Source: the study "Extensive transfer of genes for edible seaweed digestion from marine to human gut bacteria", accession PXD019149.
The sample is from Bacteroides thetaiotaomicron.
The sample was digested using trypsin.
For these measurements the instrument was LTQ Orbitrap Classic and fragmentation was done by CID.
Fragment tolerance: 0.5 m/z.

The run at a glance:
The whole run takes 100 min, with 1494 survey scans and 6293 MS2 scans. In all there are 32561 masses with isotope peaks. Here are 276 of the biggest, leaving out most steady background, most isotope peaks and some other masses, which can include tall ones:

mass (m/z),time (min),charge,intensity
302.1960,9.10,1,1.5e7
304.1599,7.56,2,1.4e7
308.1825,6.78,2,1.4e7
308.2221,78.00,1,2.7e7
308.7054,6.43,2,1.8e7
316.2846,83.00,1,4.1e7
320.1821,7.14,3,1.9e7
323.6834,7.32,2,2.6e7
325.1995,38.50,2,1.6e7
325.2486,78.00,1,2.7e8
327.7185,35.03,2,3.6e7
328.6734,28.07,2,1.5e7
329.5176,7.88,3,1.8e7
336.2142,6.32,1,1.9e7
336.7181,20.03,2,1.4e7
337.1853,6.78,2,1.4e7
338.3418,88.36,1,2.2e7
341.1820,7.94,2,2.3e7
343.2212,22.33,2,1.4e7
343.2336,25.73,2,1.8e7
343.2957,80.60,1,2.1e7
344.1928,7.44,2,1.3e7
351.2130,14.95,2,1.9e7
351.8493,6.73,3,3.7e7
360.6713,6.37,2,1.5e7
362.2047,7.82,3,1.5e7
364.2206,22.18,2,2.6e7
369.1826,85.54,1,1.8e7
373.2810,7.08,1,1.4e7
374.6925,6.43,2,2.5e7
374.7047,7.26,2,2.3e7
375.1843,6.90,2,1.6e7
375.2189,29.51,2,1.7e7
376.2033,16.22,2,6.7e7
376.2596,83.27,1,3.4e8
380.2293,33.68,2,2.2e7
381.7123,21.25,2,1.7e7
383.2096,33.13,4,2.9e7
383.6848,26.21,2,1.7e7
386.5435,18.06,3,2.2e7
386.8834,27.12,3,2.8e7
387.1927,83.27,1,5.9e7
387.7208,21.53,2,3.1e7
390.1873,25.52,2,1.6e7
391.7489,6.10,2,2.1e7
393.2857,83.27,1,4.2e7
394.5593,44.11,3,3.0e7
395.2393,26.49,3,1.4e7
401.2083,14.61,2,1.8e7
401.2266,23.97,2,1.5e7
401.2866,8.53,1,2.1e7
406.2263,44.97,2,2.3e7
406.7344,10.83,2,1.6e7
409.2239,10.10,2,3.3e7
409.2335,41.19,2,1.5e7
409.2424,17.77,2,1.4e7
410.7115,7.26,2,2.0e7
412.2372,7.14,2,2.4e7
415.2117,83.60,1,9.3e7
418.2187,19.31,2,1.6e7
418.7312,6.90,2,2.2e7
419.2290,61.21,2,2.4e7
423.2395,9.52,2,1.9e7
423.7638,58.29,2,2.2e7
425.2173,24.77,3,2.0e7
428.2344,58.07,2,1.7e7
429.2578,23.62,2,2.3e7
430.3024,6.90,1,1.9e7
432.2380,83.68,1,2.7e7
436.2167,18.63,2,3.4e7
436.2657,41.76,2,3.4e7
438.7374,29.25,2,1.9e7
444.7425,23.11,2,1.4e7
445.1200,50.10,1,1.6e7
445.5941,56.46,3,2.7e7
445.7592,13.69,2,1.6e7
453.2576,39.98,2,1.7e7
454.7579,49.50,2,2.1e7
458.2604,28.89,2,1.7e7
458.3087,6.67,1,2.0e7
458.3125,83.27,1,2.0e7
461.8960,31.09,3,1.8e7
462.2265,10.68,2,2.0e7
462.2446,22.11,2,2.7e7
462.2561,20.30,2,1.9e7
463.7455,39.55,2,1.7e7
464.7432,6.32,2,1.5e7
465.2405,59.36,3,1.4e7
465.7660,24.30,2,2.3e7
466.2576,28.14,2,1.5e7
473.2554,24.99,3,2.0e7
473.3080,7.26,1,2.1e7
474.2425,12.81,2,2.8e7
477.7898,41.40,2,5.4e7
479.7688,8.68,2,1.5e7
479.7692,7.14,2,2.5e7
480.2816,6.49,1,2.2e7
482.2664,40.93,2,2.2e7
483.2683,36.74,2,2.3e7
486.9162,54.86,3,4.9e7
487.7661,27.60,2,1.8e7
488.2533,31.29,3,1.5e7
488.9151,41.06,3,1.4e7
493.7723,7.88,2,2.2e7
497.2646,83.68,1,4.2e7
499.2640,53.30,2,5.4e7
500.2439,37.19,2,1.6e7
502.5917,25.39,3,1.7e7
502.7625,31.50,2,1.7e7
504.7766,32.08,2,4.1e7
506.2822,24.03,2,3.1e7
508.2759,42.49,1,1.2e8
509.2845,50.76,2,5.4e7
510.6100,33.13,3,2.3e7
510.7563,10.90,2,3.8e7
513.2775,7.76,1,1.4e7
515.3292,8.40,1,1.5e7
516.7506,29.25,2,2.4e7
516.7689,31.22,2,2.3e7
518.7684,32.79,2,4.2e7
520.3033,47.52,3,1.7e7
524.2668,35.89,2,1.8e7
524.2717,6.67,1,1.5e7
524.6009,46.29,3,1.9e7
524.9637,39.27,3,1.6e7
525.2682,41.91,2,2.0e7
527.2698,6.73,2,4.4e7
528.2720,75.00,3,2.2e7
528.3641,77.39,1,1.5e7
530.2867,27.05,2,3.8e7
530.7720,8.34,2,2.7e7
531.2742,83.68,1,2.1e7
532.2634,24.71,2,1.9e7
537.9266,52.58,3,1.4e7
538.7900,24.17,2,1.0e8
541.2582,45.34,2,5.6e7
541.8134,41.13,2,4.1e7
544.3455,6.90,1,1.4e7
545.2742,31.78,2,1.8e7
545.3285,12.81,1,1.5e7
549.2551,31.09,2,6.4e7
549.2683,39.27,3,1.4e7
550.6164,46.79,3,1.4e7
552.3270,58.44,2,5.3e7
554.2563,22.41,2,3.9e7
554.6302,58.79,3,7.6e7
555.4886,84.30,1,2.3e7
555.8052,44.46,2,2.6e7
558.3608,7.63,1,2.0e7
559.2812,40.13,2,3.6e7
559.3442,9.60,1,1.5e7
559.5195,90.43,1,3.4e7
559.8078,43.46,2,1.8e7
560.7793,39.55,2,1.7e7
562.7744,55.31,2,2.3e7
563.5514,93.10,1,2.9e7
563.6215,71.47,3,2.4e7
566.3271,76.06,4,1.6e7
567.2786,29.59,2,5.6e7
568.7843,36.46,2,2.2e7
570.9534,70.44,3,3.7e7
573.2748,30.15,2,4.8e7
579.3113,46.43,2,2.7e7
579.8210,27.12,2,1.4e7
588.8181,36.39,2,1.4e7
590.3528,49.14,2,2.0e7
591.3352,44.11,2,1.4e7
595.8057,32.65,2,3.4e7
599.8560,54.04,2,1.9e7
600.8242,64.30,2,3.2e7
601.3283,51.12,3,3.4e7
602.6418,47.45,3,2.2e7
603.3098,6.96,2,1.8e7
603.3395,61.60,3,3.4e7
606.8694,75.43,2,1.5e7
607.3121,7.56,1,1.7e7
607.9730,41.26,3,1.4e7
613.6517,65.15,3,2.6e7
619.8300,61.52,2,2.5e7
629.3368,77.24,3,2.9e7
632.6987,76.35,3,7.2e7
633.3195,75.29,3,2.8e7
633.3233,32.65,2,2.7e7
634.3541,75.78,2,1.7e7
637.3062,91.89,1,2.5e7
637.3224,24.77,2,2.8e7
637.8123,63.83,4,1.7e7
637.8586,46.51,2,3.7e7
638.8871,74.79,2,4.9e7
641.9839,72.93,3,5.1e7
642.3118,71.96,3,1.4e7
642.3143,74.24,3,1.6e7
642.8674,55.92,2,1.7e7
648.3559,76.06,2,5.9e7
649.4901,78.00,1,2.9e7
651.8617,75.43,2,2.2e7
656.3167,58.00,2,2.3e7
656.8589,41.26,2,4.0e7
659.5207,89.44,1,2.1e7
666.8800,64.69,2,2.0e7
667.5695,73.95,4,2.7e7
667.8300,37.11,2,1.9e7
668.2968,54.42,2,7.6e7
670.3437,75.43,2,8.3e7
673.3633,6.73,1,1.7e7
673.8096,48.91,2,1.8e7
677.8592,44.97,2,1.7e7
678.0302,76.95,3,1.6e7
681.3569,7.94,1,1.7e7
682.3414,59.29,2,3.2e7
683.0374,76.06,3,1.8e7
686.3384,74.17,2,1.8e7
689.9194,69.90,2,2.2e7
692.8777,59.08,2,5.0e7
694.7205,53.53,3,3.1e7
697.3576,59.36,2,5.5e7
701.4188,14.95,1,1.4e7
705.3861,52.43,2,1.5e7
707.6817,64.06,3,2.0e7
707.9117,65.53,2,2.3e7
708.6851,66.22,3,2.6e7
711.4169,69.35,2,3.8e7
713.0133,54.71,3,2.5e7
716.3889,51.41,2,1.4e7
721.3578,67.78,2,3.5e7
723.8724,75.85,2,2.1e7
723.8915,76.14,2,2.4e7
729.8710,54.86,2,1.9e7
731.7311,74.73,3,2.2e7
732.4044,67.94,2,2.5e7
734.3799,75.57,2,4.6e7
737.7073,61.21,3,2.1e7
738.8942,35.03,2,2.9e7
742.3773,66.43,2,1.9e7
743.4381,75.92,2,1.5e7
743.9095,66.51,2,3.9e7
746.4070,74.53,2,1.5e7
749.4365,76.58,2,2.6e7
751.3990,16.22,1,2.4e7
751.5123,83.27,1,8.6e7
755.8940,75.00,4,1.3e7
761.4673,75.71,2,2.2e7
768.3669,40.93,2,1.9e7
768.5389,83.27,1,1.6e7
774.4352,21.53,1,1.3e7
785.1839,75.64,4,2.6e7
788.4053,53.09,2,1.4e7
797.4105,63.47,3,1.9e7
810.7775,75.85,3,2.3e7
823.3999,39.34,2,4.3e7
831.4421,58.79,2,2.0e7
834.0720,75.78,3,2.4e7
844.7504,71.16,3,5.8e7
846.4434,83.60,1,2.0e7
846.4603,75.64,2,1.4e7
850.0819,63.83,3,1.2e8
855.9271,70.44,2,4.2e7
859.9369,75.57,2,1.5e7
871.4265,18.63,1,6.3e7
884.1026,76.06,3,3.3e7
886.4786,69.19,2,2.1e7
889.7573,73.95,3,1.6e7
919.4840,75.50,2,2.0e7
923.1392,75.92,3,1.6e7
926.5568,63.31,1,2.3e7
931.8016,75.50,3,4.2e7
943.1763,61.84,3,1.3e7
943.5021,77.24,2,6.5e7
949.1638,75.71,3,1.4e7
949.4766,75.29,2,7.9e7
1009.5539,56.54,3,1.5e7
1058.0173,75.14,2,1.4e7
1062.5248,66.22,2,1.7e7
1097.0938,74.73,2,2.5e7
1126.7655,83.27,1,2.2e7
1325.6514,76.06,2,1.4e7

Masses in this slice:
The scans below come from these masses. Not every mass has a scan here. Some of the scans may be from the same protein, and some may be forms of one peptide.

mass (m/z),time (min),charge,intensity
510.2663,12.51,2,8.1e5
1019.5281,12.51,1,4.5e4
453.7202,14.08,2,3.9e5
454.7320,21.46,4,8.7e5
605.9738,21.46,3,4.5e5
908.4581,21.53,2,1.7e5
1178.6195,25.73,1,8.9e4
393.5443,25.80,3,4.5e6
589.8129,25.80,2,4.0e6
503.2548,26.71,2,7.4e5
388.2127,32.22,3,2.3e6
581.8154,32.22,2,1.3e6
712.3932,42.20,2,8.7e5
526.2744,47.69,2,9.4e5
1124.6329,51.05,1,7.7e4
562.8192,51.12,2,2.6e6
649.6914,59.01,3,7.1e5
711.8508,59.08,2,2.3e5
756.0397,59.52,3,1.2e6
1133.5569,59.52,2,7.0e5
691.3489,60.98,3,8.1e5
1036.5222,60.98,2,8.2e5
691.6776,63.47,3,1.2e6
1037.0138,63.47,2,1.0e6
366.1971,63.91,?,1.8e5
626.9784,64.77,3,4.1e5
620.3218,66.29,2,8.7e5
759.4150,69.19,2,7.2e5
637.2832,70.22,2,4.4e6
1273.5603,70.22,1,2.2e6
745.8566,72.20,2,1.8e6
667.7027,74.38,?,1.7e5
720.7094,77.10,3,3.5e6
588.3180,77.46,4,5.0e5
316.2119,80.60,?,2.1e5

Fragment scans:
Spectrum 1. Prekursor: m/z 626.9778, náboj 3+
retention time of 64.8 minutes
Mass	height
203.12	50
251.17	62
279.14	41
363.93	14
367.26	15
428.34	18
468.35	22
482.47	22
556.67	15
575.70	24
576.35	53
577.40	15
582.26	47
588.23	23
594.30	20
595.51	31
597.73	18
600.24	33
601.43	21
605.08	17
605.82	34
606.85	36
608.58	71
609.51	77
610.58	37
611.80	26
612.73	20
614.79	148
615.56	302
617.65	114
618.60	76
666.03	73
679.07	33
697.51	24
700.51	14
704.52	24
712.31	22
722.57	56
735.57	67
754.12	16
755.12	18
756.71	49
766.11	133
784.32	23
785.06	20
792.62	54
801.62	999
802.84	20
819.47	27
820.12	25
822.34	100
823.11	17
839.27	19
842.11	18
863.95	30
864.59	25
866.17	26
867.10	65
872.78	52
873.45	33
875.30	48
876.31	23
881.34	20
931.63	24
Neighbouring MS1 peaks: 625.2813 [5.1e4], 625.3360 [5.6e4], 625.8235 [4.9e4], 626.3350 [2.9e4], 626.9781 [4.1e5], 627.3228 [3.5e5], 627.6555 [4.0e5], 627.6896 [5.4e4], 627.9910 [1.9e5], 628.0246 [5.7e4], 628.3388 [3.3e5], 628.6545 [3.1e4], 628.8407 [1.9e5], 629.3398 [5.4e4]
Peak assignments: -
Likeliest peptide: no reliable match

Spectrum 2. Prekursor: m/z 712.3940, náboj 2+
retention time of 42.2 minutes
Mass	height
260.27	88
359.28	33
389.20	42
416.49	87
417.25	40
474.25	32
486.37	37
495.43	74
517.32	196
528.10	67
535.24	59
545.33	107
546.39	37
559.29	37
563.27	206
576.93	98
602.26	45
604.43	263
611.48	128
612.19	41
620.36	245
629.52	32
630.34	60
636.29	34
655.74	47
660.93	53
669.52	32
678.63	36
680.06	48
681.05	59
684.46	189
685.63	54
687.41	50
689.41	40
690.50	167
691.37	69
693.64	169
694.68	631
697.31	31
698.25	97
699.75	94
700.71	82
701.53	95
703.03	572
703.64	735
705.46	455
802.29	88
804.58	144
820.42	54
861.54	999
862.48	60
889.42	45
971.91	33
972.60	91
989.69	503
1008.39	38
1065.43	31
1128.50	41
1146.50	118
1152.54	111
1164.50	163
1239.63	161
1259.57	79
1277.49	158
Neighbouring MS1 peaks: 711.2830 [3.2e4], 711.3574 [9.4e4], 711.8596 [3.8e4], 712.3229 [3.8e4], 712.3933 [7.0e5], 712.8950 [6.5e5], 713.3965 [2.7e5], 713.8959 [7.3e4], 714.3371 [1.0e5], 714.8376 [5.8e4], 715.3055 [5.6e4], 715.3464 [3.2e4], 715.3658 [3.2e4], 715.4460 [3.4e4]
Peak assignments: 260.27 (y2); 359.28 (y3); 416.49 (y4); 495.43 (y10++); 517.32 (y5); 535.24 (a5); 545.33 (b5-H2O); 563.27 (b5); 576.93 (y11++); 602.26 (b6-H2O); 604.43 (y6); 611.48 (y12-H2O++); 620.36 (b6); 687.41 (y7-H2O); 703.64 (prec-H2O++); 705.46 (y7); 804.58 (y8); 820.42 (b8); 861.54 (y9); 862.48 (y9 iso1); 889.42 (b9-H2O); 972.60 (y10-NH3); 989.69 (y10); 1008.39 (b10); 1065.43 (b11); 1146.50 (b12-H2O); 1152.54 (y11); 1164.50 (b12); 1239.63 (y12)
Likeliest peptide: LASYQGVTSTGVIK
Probability: 99%
Not ruled out: none
Protein: Hypoxanthine phosphoribosyltransferase (hpt, A0A0N7IAL7)

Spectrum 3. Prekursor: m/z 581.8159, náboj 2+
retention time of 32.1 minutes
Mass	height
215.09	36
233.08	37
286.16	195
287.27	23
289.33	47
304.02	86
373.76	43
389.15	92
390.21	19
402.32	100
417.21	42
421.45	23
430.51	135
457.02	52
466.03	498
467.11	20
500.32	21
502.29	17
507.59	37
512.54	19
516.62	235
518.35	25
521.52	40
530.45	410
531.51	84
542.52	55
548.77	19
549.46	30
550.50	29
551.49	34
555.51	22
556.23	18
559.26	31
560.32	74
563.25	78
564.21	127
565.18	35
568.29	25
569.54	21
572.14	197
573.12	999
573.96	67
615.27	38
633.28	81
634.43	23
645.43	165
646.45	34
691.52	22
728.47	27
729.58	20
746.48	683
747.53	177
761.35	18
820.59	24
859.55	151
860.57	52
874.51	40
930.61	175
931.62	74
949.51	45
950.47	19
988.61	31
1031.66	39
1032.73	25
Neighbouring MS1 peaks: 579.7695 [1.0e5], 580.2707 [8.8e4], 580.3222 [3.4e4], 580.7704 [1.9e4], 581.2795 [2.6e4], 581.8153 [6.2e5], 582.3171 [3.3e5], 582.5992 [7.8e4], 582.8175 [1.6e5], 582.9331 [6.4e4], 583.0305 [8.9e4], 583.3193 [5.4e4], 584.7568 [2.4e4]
Peak assignments: 215.09 (b2-H2O); 233.08 (b2); 286.16 (b3-H2O); 289.33 (y2); 304.02 (b3); 373.76 (y6++); 389.15 (a4); 402.32 (y3); 417.21 (b4); 430.51 (y7++); 466.03 (y8++); 500.32 (b5-H2O); 516.62 (y9++); 518.35 (b5); 530.45 (y4); 531.51 (y4 iso1); 573.12 (prec-H2O++); 615.27 (b6-H2O); 633.28 (b6); 634.43 (b6 iso1); 645.43 (y5); 646.45 (y5 iso1); 728.47 (y6-H2O); 746.48 (y6); 747.53 (y6 iso1); 761.35 (b7); 859.55 (y7); 860.57 (y7 iso1); 874.51 (b8); 930.61 (y8); 931.62 (y8 iso1); 988.61 (b9); 1031.66 (y9); 1032.73 (y9 iso1)
Likeliest peptide: MTAITDKLNR
Probability: 99%
Not ruled out: none
Protein: Large ribosomal subunit protein uL23 (rplW, A0A0P0EPQ5)

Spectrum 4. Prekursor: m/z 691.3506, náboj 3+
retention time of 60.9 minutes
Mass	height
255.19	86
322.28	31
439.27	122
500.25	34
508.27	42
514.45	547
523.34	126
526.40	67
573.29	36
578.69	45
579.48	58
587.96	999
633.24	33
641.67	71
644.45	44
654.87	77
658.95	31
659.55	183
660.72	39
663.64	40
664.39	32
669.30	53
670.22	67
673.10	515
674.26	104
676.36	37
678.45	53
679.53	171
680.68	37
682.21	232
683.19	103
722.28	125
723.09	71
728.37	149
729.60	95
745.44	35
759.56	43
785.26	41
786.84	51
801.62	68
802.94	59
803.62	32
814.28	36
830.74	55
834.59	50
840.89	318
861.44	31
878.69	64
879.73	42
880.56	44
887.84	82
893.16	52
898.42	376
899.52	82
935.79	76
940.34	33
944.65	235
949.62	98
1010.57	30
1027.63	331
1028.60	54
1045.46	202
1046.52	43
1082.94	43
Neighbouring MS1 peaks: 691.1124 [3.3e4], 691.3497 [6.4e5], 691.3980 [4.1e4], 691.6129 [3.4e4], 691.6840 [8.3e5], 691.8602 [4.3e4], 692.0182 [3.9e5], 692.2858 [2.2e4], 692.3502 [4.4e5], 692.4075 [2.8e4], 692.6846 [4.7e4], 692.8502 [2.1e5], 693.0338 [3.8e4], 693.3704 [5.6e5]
Peak assignments: 500.25 (b5); 514.45 (y9++); 523.34 (b10++); 573.29 (y5); 587.96 (y10++); 644.45 (y11++); 669.30 (y6-H2O); 673.10 (y12++); 728.37 (b7); 785.26 (b8); 786.84 (y14++); 887.84 (y16++); 898.42 (b9); 899.52 (b9 iso1); 944.65 (y17++); 949.62 (b18++); 1027.63 (y9); 1028.60 (y9 iso1); 1045.46 (b10); 1046.52 (b10 iso1)
Likeliest peptide: AIIDSDLGIM(+15.99)PENNGEVIR
Probability: 99%
Not ruled out: none
Protein: Ribosome-recycling factor (frr, Q8A5J0)

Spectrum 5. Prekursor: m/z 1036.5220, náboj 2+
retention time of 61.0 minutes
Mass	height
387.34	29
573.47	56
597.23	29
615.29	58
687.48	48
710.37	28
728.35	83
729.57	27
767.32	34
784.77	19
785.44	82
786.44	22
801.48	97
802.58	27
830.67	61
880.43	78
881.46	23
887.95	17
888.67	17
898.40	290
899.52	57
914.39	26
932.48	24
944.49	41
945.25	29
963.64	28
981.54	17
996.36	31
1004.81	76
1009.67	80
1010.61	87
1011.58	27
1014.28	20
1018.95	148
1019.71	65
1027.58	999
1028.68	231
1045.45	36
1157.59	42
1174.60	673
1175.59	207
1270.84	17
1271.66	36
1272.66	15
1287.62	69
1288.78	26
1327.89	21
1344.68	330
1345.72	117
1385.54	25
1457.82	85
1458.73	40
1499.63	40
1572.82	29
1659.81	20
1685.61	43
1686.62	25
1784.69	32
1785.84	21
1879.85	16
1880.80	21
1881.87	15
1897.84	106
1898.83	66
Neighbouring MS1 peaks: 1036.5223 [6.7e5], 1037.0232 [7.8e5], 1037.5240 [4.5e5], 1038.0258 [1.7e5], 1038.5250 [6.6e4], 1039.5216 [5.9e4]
Same neutral mass as scan 4, in a different charge state and at about the same time. Shared peaks include that scan's b7, b8, b9, b10, y5 and y17++.
Peak assignments: 387.34 (y3); 573.47 (y5); 597.23 (b6-H2O); 615.29 (b6); 687.48 (y6); 710.37 (b7-H2O); 728.35 (b7); 767.32 (b8-H2O); 785.44 (b8); 786.44 (b8 iso1); 801.48 (y7); 802.58 (y7 iso1); 830.67 (y15++); 880.43 (b9-H2O); 881.46 (b9-H2O iso1); 898.40 (b9); 899.52 (b9 iso1); 944.49 (y17++); 1009.67 (y9-H2O); 1010.61 (y9-NH3); 1011.58 (y9-NH3 iso1); 1045.45 (b10); 1157.59 (y10-NH3); 1174.60 (y10); 1175.59 (y10 iso1); 1271.66 (b12); 1272.66 (b12 iso1); 1287.62 (y11); 1288.78 (y11 iso1); 1344.68 (y12); 1345.72 (y12 iso1); 1457.82 (y13); 1458.73 (y13 iso1); 1499.63 (b14); 1572.82 (y14); 1659.81 (y15); 1879.85 (b18-H2O); 1897.84 (b18); 1898.83 (b18 iso1)
Likeliest peptide: AIIDSDLGIM(+15.99)PENNGEVIR
Probability: 99%
Not ruled out: none
Protein: Ribosome-recycling factor (frr, Q8A5J0)

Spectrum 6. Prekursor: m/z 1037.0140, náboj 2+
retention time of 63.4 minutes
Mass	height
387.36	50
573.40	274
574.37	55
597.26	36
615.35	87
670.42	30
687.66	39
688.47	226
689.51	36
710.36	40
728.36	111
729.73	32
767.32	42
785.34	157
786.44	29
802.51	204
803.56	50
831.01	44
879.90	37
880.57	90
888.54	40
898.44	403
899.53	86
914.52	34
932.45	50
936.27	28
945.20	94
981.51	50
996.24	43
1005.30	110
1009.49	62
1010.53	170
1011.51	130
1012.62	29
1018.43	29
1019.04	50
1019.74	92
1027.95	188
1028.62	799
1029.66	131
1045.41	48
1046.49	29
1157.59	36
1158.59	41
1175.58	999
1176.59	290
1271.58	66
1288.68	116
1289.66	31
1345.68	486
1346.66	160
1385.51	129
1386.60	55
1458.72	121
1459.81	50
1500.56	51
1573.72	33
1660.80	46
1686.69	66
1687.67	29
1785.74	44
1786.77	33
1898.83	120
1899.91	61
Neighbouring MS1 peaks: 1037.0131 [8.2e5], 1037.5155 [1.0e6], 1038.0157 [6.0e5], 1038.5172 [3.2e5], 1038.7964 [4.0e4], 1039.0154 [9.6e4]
Compared with scan 4, the neutral mass is about 0.98 Da heavier. Recurring here: that scan's b7, b9, b10 and y5.
Peak assignments: 387.36 (y3); 573.40 (y5); 574.37 (y5 iso1); 597.26 (b6-H2O); 615.35 (b6); 670.42 (y6-H2O); 688.47 (y6); 689.51 (y6 iso1); 710.36 (b7-H2O); 728.36 (b7); 767.32 (b8-H2O); 785.34 (b8 or y7-NH3); 802.51 (y7); 803.56 (y7 iso1); 831.01 (y15++); 880.57 (b9-H2O); 888.54 (y16++); 898.44 (b9); 899.53 (b9 iso1); 914.52 (y8-NH3); 945.20 (y17++); 1010.53 (y9-H2O); 1011.51 (y9-H2O iso1); 1027.95 (prec-H2O++); 1028.62 (y9); 1029.66 (y9 iso1); 1045.41 (b10); 1046.49 (b10 iso1); 1157.59 (y10-H2O); 1158.59 (y10-NH3); 1175.58 (y10); 1176.59 (y10 iso1); 1288.68 (y11); 1289.66 (y11 iso1); 1345.68 (y12); 1346.66 (y12 iso1); 1385.51 (b13); 1386.60 (b13 iso1); 1458.72 (y13); 1459.81 (y13 iso1); 1500.56 (b14); 1573.72 (y14); 1660.80 (y15); 1686.69 (b16); 1687.67 (b16 iso1); 1785.74 (b17); 1786.77 (b17 iso1); 1898.83 (b18); 1899.91 (b18 iso1)
Likeliest peptide: AIIDSDLGIM(+15.99)PENN(+0.98)GEVIR
Probability: 85%
Not ruled out: AIIDSDLGIM(+15.99)PEN(+0.98)NGEVIR - 10%
Protein: Ribosome-recycling factor (frr, Q8A5J0)

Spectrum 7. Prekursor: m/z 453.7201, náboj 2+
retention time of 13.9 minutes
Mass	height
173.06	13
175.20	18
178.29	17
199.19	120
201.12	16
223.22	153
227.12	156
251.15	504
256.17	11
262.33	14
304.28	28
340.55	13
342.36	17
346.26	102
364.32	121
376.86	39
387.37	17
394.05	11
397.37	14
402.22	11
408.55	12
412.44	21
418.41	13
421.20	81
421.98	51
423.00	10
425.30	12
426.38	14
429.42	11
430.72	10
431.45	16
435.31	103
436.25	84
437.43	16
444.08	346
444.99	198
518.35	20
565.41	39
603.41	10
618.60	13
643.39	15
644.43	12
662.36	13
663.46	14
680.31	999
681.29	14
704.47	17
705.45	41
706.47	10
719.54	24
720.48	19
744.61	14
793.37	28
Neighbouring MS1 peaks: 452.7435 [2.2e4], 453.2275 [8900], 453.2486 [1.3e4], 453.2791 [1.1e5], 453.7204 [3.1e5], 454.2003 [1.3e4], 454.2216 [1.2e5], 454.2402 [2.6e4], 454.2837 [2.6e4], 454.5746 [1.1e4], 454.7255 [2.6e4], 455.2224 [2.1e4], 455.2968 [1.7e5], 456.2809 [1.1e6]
Peak assignments: 199.19 (a2); 227.12 (b2); 304.28 (y2); 565.41 (y4); 680.31 (y5); 681.29 (y5 iso1); 793.37 (y6)
Likeliest peptide: LIDNM(+15.99)ER
Probability: 65%
Not ruled out: none
Protein: Putative MarR-family regulatory protein (ohrR, A0A174ULL1), if the peptide is right

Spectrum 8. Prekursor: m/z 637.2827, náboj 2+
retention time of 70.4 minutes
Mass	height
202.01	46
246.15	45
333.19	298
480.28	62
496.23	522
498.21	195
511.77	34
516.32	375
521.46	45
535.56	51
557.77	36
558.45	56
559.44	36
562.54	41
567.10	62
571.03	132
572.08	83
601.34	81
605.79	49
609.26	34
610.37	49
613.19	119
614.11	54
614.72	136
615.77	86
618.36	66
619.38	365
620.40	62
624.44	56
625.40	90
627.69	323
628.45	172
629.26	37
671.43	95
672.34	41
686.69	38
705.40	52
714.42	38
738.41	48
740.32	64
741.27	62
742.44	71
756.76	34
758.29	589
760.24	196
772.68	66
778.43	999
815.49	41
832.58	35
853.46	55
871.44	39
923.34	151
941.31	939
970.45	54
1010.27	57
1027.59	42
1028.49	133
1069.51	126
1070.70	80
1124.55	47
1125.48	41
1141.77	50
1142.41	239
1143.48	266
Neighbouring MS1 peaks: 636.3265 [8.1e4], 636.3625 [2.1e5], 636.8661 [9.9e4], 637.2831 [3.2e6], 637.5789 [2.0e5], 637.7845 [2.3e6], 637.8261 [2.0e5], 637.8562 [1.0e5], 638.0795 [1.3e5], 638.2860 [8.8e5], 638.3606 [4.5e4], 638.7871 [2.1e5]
Peak assignments: 246.15 (y2); 333.19 (y3); 496.23 (y4); 498.21 (b5-H2O); 516.32 (b5); 613.19 (b6-H2O); 614.11 (b6-H2O iso1); 625.40 (y5-H2O); 740.32 (y6-H2O); 758.29 (y6); 760.24 (b7-H2O); 778.43 (b7); 853.46 (y7-H2O); 871.44 (y7); 923.34 (b8-H2O); 941.31 (b8); 1010.27 (b9-H2O); 1028.49 (b9); 1069.51 (y9-H2O); 1070.70 (y9-H2O iso1); 1124.55 (b10-H2O); 1142.41 (b10)
Likeliest peptide: EGDTIDFYSNI
Probability: 99%
Not ruled out: none
Protein: Large ribosomal subunit protein uL23 (rplW, A0A0P0EPQ5)

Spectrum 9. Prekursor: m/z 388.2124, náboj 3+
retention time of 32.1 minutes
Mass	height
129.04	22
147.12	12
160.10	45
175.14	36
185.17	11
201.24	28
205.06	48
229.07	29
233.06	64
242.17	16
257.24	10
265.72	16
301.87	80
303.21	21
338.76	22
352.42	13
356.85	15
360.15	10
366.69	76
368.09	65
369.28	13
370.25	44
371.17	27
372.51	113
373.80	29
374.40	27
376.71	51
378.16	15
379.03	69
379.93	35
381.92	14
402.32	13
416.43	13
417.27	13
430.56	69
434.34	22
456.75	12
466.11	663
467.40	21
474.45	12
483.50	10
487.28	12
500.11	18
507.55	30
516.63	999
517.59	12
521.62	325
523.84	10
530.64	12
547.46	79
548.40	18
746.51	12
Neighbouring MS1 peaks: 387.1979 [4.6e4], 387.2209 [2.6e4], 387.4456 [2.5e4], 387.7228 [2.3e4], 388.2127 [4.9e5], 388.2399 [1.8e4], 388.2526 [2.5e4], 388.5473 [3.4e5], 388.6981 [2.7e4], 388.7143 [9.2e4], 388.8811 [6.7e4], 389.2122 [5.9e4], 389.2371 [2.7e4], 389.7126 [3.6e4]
The same neutral mass as scan 3, in a different charge state and at about the same time. Shared peaks include that scan's b2, y6++, y8++ and y9++.
Peak assignments: 175.14 (y1); 205.06 (a2); 233.06 (b2); 372.51 (b7-H2O++); 373.80 (y6++); 466.11 (y8++); 516.63 (y9++)
Likeliest peptide: MTAITDKLNR
Probability: 99%
Not ruled out: none
Protein: Large ribosomal subunit protein uL23 (rplW, A0A0P0EPQ5)

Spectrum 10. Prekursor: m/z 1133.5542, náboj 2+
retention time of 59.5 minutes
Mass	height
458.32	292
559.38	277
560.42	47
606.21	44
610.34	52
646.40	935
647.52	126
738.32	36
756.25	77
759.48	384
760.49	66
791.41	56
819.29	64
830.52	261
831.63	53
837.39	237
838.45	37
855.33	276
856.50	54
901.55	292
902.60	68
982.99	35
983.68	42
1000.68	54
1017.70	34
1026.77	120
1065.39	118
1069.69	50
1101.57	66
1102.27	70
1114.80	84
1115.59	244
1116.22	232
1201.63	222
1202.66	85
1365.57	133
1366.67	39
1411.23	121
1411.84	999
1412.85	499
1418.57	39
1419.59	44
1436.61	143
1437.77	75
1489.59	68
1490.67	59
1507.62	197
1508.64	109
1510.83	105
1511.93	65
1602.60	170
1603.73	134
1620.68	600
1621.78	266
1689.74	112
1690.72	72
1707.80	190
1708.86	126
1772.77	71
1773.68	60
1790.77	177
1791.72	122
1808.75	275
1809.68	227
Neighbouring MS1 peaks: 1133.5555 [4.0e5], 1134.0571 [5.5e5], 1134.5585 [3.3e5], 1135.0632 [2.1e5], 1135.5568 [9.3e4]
Peak assignments: 458.32 (y4); 559.38 (y5); 560.42 (y5 iso1); 646.40 (y6); 647.52 (y6 iso1); 738.32 (b7-H2O); 756.25 (b7); 759.48 (y7); 760.49 (y7 iso1); 830.52 (y8); 831.63 (y8 iso1); 837.39 (b8-H2O); 838.45 (b8-H2O iso1); 855.33 (b8); 856.50 (b8 iso1); 901.55 (y9); 902.60 (y9 iso1); 982.99 (y19++); 1000.68 (y10); 1017.70 (y20-H2O++); 1026.77 (y20++); 1065.39 (b10); 1114.80 (y11); 1201.63 (y12); 1202.66 (y12 iso1); 1365.57 (b13); 1366.67 (b13 iso1); 1411.84 (y14); 1412.85 (y14 iso1); 1418.57 (b14-H2O); 1419.59 (b14-NH3); 1436.61 (b14); 1437.77 (b14 iso1); 1489.59 (b15-H2O); 1507.62 (b15); 1508.64 (b15 iso1); 1510.83 (y15); 1511.93 (y15 iso1); 1602.60 (b16-H2O); 1603.73 (b16-H2O iso1); 1620.68 (b16); 1621.78 (b16 iso1); 1689.74 (b17-H2O); 1707.80 (b17); 1708.86 (b17 iso1); 1790.77 (b18-H2O); 1791.72 (b18-H2O iso1); 1808.75 (b18); 1809.68 (b18 iso1)
Likeliest peptide: VDSYGSM(+15.99)VPISNVAALSTPDAR
Probability: 99%
Not ruled out: none
Protein: Ribosome-recycling factor (frr, Q8A5J0)

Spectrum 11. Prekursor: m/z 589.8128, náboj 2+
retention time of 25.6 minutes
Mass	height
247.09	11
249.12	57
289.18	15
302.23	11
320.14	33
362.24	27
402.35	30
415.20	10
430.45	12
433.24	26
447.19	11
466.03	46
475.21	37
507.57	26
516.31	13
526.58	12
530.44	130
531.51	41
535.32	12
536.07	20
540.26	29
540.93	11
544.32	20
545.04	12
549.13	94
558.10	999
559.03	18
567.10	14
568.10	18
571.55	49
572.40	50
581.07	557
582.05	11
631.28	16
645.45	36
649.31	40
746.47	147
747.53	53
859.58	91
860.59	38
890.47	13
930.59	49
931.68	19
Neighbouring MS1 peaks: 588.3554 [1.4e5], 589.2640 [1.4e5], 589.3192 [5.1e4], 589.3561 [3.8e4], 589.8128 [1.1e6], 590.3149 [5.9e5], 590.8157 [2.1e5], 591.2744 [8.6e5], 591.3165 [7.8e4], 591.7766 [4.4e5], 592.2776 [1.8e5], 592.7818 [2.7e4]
Relative to scan 3, this peptide measures about 15.99 Da heavier. Shared peaks include that scan's y2, y3, y4, y5, y6, y7, y8 and y8++. Shifted by that mass: scan 3's b2 to 249.12, b3 to 320.14, b4 to 433.24, b6 to 649.31, b8 to 890.47.
Peak assignments: 249.12 (b2); 289.18 (y2); 320.14 (b3); 402.35 (y3); 433.24 (b4); 466.03 (y8++); 530.44 (y4); 531.51 (y4 iso1); 581.07 (prec-H2O++); 645.45 (y5); 649.31 (b6); 746.47 (y6); 747.53 (y6 iso1); 859.58 (y7); 860.59 (y7 iso1); 890.47 (b8); 930.59 (y8); 931.68 (y8 iso1)
Likeliest peptide: M(+15.99)TAITDKLNR
Probability: 99%
Not ruled out: none
Protein: Large ribosomal subunit protein uL23 (rplW, A0A0P0EPQ5)

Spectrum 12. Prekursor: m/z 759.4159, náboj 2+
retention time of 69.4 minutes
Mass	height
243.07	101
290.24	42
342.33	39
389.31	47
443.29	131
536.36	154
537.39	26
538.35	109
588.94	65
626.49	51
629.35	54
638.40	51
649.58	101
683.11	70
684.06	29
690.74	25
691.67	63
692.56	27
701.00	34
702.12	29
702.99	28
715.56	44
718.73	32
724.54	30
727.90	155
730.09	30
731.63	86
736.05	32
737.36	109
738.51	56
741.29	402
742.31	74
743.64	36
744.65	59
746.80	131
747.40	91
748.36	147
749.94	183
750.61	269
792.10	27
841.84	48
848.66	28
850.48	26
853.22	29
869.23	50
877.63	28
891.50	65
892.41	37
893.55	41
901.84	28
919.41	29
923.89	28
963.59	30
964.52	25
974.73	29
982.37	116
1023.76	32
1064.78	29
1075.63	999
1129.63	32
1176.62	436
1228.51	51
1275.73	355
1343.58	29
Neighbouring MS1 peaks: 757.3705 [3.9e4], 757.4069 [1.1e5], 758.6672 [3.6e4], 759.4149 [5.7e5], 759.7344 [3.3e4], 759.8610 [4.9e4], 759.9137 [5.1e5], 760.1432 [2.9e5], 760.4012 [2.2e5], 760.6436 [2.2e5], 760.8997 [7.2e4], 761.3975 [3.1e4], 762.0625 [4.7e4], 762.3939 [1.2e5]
Peak assignments: 243.07 (b2); 290.24 (y2); 342.33 (b3); 389.31 (y3); 443.29 (b4); 536.36 (y4); 537.39 (y4 iso1); 538.35 (y9++); 588.94 (y10++); 638.40 (y11++); 649.58 (y5); 748.36 (y6); 750.61 (prec-H2O++); 877.63 (y7); 1075.63 (y9); 1129.63 (b10); 1176.62 (y10); 1275.73 (y11)
Likeliest peptide: IEVTPTEVLFVDR
Probability: 99%
Not ruled out: none
Protein: DUF4292 domain-containing protein (K0H07_27700, A0AAW4ZB31)

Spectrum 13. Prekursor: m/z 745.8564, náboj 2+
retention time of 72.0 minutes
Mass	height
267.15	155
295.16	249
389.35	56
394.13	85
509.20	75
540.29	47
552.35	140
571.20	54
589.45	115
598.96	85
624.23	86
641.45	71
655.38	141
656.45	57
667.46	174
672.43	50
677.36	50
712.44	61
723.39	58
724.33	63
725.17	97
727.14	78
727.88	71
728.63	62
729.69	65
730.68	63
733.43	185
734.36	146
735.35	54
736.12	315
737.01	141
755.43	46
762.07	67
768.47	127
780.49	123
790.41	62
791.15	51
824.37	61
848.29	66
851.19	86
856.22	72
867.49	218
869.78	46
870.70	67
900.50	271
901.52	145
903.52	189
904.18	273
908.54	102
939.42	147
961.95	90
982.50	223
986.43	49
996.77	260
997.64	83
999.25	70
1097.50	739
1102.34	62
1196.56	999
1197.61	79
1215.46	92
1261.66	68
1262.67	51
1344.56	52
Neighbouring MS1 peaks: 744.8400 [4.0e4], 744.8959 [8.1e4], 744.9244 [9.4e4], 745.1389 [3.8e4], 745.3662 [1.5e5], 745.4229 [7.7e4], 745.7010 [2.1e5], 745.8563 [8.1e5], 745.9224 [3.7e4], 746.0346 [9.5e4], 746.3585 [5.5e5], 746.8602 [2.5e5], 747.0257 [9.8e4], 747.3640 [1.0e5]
Peak assignments: 267.15 (a2); 295.16 (b2); 389.35 (y3); 394.13 (b3); 509.20 (b4); 540.29 (y9-H2O++); 552.35 (y4); 598.96 (y10++); 624.23 (b5); 667.46 (y5); 672.43 (y11++); 780.49 (y6); 824.37 (b7); 867.49 (y7); 939.42 (b8); 982.50 (y8); 1097.50 (y9); 1196.56 (y10); 1215.46 (b10); 1344.56 (b11)
Likeliest peptide: FFVDDSLDYIEK
Probability: 99%
Not ruled out: none
Protein: Ribosome-binding factor A (rbfA, A0AB38UAG2)

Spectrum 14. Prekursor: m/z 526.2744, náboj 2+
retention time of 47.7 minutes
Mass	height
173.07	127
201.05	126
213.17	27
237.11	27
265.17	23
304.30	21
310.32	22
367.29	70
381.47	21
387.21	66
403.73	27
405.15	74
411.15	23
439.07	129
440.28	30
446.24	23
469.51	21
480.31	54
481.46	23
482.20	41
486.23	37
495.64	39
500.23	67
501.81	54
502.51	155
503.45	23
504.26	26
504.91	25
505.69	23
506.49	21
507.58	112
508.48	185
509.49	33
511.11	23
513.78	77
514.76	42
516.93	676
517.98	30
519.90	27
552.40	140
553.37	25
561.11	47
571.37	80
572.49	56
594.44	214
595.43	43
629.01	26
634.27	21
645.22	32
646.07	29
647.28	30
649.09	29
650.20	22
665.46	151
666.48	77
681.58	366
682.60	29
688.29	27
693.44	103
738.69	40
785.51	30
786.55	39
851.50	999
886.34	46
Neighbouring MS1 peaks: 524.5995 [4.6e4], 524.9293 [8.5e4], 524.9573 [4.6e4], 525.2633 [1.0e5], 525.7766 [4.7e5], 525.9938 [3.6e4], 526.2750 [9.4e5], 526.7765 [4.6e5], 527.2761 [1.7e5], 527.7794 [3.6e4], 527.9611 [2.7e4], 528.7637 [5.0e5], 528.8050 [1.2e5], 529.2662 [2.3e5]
Peak assignments: 173.07 (a2); 201.05 (b2); 304.30 (y2); 405.15 (y3); 482.20 (b5-H2O); 500.23 (b5); 516.93 (prec-H2O++); 552.40 (y4); 553.37 (y4 iso1); 665.46 (y5); 666.48 (y5 iso1); 851.50 (y7)
Likeliest peptide: TVGELFTER
Probability: 99%
Not ruled out: none
Protein: Shikimate kinase (aroK, Q8A2B2)

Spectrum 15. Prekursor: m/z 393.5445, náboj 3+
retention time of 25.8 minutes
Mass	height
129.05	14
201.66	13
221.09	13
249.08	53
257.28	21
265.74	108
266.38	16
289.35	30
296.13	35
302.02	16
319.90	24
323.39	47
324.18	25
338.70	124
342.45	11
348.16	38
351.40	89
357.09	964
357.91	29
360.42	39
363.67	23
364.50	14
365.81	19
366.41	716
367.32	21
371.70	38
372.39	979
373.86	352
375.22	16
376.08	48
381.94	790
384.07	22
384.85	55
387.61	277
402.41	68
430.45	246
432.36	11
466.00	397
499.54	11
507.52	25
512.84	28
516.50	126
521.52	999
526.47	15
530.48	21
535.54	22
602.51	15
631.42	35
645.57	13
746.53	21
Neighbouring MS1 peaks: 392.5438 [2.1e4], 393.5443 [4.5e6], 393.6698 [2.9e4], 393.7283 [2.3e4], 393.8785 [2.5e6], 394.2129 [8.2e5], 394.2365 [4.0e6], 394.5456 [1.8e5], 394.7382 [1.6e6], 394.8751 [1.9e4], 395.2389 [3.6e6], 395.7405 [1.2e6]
Same neutral mass as scan 11, in a different charge state and at about the same time. Recurring here: that scan's b2, y2, y3, y4, y6 and y8++.
Peak assignments: 249.08 (b2); 265.74 (y4++); 289.35 (y2); 323.39 (y5++); 338.70 (y9-H2O+++); 373.86 (y6++); 387.61 (prec-H2O+++); 402.41 (y3); 430.45 (y7++); 466.00 (y8++); 516.50 (y9++); 530.48 (y4); 631.42 (b6-H2O); 746.53 (y6)
Likeliest peptide: M(+15.99)TAITDKLNR
Probability: 99%
Not ruled out: none
Protein: Large ribosomal subunit protein uL23 (rplW, A0A0P0EPQ5)

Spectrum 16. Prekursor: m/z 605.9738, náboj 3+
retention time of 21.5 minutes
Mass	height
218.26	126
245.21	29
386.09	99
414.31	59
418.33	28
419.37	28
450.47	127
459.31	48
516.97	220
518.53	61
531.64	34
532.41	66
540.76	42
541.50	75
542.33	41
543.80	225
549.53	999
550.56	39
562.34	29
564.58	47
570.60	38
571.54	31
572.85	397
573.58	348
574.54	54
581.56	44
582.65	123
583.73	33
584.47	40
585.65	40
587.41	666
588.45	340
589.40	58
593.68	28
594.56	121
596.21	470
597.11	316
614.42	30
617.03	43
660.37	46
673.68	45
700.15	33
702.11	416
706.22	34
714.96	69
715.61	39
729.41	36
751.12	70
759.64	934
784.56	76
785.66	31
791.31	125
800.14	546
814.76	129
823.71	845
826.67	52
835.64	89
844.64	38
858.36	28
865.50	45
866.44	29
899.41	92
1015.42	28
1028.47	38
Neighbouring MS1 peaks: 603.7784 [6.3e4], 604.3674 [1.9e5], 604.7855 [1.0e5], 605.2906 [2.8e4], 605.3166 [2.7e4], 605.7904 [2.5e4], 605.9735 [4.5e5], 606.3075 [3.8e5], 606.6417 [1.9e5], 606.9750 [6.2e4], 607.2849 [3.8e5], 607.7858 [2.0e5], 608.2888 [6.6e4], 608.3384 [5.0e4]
Peak assignments: 218.26 (y2); 414.31 (b4); 418.33 (y4); 450.47 (b9++ or y8-H2O++); 459.31 (y8++); 516.97 (y9++); 532.41 (y5); 549.53 (y15+++); 581.56 (y10++); 582.65 (y16+++); 584.47 (b6); 617.03 (y11++); 660.37 (y6); 700.15 (b13++); 702.11 (y13++); 759.64 (y14++); 784.56 (b8); 785.66 (b8 iso1); 791.31 (b15-H2O++ or b15-NH3++); 800.14 (b15++); 814.76 (y15-H2O++); 823.71 (y15++); 835.64 (b16++); 899.41 (b9); 1028.47 (b10)
Likeliest peptide: AVKDGLAEDEQKNAEAK
Probability: 99%
Not ruled out: none
Protein: Ribosome-recycling factor (frr, Q8A5J0)

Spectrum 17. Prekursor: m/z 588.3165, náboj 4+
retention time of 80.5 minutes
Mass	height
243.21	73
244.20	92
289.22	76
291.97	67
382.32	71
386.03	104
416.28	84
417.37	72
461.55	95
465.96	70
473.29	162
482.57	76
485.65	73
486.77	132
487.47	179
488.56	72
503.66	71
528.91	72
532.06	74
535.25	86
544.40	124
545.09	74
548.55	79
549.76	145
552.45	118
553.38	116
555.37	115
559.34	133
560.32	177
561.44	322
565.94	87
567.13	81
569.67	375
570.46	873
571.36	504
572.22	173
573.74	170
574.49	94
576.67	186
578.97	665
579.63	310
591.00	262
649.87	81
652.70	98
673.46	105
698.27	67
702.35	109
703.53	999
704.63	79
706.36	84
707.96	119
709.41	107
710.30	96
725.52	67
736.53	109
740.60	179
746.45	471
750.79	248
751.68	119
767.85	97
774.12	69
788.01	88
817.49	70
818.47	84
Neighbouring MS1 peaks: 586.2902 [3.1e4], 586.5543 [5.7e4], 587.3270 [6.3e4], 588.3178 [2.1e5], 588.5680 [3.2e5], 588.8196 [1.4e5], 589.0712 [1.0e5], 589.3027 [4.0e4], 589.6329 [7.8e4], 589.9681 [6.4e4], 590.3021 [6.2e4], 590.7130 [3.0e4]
Peak assignments: -
Likeliest peptide: unidentified

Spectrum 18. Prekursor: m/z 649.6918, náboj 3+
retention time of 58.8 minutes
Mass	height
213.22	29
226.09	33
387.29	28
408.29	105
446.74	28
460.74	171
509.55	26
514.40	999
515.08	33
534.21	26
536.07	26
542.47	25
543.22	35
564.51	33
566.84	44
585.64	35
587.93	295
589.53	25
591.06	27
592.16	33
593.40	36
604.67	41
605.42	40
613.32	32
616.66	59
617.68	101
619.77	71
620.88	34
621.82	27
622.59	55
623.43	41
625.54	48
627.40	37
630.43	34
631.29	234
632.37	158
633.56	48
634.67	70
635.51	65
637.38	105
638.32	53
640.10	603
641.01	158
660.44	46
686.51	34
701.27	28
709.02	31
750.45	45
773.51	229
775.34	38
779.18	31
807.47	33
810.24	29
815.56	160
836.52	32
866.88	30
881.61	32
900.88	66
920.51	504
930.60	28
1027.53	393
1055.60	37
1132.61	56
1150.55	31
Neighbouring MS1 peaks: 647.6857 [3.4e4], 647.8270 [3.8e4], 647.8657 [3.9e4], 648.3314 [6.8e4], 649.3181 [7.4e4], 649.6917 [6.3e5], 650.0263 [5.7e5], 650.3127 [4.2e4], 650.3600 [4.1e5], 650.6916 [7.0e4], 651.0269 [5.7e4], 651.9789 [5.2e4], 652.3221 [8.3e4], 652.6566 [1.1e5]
Peak assignments: 387.29 (b7++); 408.29 (y8++); 460.74 (b8++); 514.40 (y10++); 566.84 (b10++); 587.93 (y11++); 630.43 (y6-NH3); 660.44 (b6); 773.51 (b7); 815.56 (y8); 920.51 (b8); 1027.53 (y10); 1132.61 (b10)
Likeliest peptide: SFKPTVIFPDPATNSVVK
Probability: 90%
Not ruled out: none
Protein: Aspartate 1-decarboxylase (panD, Q89ZR7)

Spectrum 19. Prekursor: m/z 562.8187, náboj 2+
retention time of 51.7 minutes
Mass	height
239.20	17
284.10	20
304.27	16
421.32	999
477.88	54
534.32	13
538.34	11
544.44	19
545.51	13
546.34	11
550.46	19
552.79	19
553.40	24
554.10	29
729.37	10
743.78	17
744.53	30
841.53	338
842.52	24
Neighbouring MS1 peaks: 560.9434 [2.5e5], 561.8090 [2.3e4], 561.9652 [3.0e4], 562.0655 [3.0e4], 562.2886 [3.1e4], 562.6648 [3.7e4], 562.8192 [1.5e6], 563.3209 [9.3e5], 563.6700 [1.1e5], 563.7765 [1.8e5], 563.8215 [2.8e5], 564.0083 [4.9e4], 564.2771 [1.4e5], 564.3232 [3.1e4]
Peak assignments: 284.10 (b3); 304.27 (y2); 421.32 (y7++); 477.88 (y8++); 534.32 (y4); 554.10 (prec-H2O++); 744.53 (y6); 841.53 (y7); 842.52 (y7 iso1)
Likeliest peptide: IGIPPLTEER
Probability: 99%
Not ruled out: none
Protein: Ribosome-recycling factor (frr, Q8A5J0)

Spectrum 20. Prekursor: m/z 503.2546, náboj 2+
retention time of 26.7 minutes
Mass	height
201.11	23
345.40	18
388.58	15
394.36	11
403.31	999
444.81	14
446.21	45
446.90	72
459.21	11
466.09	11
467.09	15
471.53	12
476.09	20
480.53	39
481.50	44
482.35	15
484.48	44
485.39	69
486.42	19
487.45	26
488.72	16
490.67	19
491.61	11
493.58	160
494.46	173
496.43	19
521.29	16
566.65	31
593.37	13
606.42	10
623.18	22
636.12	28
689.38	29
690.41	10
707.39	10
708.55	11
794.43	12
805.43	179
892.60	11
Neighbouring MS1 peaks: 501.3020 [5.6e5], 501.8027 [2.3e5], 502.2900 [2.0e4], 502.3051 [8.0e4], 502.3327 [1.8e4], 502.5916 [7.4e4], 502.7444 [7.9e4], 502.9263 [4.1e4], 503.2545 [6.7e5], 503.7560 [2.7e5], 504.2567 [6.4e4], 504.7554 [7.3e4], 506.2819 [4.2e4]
Peak assignments: 201.11 (b2); 403.31 (y7++); 446.21 (y4); 446.90 (y8++); 494.46 (prec-H2O++); 805.43 (y7)
Likeliest peptide: ISPDM(+15.99)SIAR
Probability: 99%
Not ruled out: none
Protein: Ribosome-binding factor A (rbfA, A0AB38UAG2)

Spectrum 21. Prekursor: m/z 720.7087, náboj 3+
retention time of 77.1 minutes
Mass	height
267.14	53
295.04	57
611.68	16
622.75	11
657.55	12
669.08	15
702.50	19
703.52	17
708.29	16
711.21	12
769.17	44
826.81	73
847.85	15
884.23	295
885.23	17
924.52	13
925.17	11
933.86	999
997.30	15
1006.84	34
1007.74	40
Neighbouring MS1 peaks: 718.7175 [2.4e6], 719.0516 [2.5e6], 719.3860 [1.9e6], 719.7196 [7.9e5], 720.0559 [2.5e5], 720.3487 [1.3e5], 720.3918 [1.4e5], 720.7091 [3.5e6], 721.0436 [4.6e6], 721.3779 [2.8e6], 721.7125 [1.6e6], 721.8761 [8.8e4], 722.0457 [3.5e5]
Compared with scan 13, this peptide measures about 669.41 Da heavier. Shared peaks include that scan's b2. Shifted by that mass, divided by the ion's charge: scan 13's y10++ to 933.86 (y16++ here), y11++ to 1006.84 (y17++ here).
Peak assignments: 267.14 (a2); 295.04 (b2); 769.17 (y13++); 826.81 (y14++); 884.23 (y15++); 933.86 (y16++); 1006.84 (y17++); 1007.74 (b17++)
Likeliest peptide: FFVDDSLDYIEKIDSLLK
Probability: 99%
Not ruled out: none
Protein: Ribosome-binding factor A (rbfA, A0AB38UAG2)

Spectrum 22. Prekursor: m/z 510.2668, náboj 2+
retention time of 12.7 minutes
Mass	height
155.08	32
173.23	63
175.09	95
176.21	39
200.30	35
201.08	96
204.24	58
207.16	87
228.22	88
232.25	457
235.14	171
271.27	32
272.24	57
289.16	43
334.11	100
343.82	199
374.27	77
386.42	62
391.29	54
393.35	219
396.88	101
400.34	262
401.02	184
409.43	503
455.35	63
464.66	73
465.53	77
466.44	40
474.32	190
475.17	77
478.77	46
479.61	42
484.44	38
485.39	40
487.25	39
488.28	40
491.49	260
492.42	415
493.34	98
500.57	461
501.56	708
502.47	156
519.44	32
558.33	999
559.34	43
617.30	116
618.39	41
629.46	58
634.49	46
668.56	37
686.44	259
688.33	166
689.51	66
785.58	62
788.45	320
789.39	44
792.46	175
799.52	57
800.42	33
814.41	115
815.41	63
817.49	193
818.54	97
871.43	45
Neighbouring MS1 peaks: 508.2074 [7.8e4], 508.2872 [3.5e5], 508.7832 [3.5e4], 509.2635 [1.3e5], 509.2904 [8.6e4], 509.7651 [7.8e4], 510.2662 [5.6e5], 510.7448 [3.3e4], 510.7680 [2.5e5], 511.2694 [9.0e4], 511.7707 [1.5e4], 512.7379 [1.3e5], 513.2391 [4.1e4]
Peak assignments: 175.09 (y1); 228.22 (b2); 272.24 (y2); 374.27 (b3-NH3); 391.29 (b3); 396.88 (y6++); 501.56 (prec-H2O++); 519.44 (b4); 617.30 (b5-NH3); 618.39 (b5-NH3 iso1); 629.46 (y5); 634.49 (b5); 792.46 (y6)
Likeliest peptide: NLYKDNPR
Probability: 85%
Not ruled out: none
Protein: Phosphopantetheine adenylyltransferase (coaD, Q8A3C0)

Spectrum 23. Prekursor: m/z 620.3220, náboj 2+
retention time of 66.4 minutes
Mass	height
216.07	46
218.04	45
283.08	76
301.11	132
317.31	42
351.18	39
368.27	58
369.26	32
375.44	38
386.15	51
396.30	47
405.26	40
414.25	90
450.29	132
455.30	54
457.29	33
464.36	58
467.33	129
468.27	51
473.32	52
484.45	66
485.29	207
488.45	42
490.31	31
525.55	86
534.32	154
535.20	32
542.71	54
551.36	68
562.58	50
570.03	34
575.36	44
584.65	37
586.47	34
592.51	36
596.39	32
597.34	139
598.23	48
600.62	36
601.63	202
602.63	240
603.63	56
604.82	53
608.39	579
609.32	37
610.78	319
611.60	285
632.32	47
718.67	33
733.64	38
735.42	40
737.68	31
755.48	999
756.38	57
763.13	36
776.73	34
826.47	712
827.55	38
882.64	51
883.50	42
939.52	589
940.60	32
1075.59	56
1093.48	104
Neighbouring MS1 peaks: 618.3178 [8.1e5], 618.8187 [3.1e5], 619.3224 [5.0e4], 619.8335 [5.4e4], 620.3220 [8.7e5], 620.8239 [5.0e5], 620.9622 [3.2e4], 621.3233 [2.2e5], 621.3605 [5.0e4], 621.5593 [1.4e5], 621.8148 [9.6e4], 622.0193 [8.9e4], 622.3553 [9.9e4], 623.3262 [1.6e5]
Peak assignments: 283.08 (b3-H2O); 301.11 (b3); 317.31 (y3); 386.15 (a4); 396.30 (b4-H2O); 414.25 (b4); 457.29 (a5); 464.36 (y4); 467.33 (b5-H2O); 485.29 (b5); 525.55 (y10-H2O++); 534.32 (y5-NH3 or y10++); 551.36 (y5); 608.39 (y6); 609.32 (y6 iso1); 632.32 (b6); 755.48 (y7); 756.38 (y7 iso1); 826.47 (y8); 827.55 (y8 iso1); 939.52 (y9); 940.60 (y9 iso1); 1075.59 (b11-H2O); 1093.48 (b11)
Likeliest peptide: GN(+0.98)QLAFGSFGIK
Probability: 95%
Not ruled out: none
Protein: Large ribosomal subunit protein uL16 (rplP, Q8A483)

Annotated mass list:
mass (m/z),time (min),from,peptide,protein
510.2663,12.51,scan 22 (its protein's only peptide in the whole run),NLYKDNPR,coaD (rests on one peptide)
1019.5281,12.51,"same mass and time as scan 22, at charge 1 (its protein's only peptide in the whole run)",NLYKDNPR,coaD (rests on one peptide)
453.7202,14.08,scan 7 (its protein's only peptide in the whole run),LIDNM(+15.99)ER (uncertain),"ohrR, if the peptide is right (rests on one peptide)"
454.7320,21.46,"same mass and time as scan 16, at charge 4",AVKDGLAEDEQKNAEAK,frr
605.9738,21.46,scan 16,AVKDGLAEDEQKNAEAK,frr
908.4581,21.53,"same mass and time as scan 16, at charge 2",AVKDGLAEDEQKNAEAK,frr
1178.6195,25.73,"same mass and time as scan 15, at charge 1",M(+15.99)TAITDKLNR,rplW
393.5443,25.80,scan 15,M(+15.99)TAITDKLNR,rplW
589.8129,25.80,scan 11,M(+15.99)TAITDKLNR,rplW
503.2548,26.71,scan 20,ISPDM(+15.99)SIAR,rbfA
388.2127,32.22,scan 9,MTAITDKLNR,rplW
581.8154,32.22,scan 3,MTAITDKLNR,rplW
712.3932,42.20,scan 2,LASYQGVTSTGVIK,hpt
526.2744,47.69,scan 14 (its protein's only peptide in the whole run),TVGELFTER,aroK (rests on one peptide)
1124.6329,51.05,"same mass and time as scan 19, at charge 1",IGIPPLTEER,frr
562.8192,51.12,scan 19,IGIPPLTEER,frr
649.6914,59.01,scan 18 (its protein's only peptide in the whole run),SFKPTVIFPDPATNSVVK,panD (rests on one peptide)
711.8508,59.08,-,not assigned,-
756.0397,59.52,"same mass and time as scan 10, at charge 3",VDSYGSM(+15.99)VPISNVAALSTPDAR,frr
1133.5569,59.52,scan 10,VDSYGSM(+15.99)VPISNVAALSTPDAR,frr
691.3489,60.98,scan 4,AIIDSDLGIM(+15.99)PENNGEVIR,frr
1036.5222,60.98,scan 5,AIIDSDLGIM(+15.99)PENNGEVIR,frr
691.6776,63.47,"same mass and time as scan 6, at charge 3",AIIDSDLGIM(+15.99)PENN(+0.98)GEVIR (site uncertain),frr
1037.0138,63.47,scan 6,AIIDSDLGIM(+15.99)PENN(+0.98)GEVIR (site uncertain),frr
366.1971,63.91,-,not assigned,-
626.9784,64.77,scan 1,not assigned,-
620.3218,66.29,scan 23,GN(+0.98)QLAFGSFGIK,rplP
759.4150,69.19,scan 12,IEVTPTEVLFVDR,DUF4292 domain-containing protein (A0AAW4ZB31)
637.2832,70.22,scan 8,EGDTIDFYSNI,rplW
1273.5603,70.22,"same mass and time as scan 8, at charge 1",EGDTIDFYSNI,rplW
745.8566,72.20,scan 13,FFVDDSLDYIEK,rbfA
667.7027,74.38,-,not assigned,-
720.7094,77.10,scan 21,FFVDDSLDYIEKIDSLLK,rbfA
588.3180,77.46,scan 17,not assigned,-
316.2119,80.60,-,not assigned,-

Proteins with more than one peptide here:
- Scans 3, 8, 9, 11 and 15: 2 peptides of Large ribosomal subunit protein uL23 (rplW, A0A0P0EPQ5). These scans cover residues 13-22 and 86-96 of its 96 residues.
- Scans 4, 5, 6, 10, 16 and 19: 4 peptides of Ribosome-recycling factor (frr, Q8A5J0). These scans cover residues 44-65, 83-111 and 144-160 of its 186 residues.
- Scans 13, 20 and 21: 3 peptides of Ribosome-binding factor A (rbfA, A0AB38UAG2). These scans cover residues 40-48 and 93-110 of its 110 residues.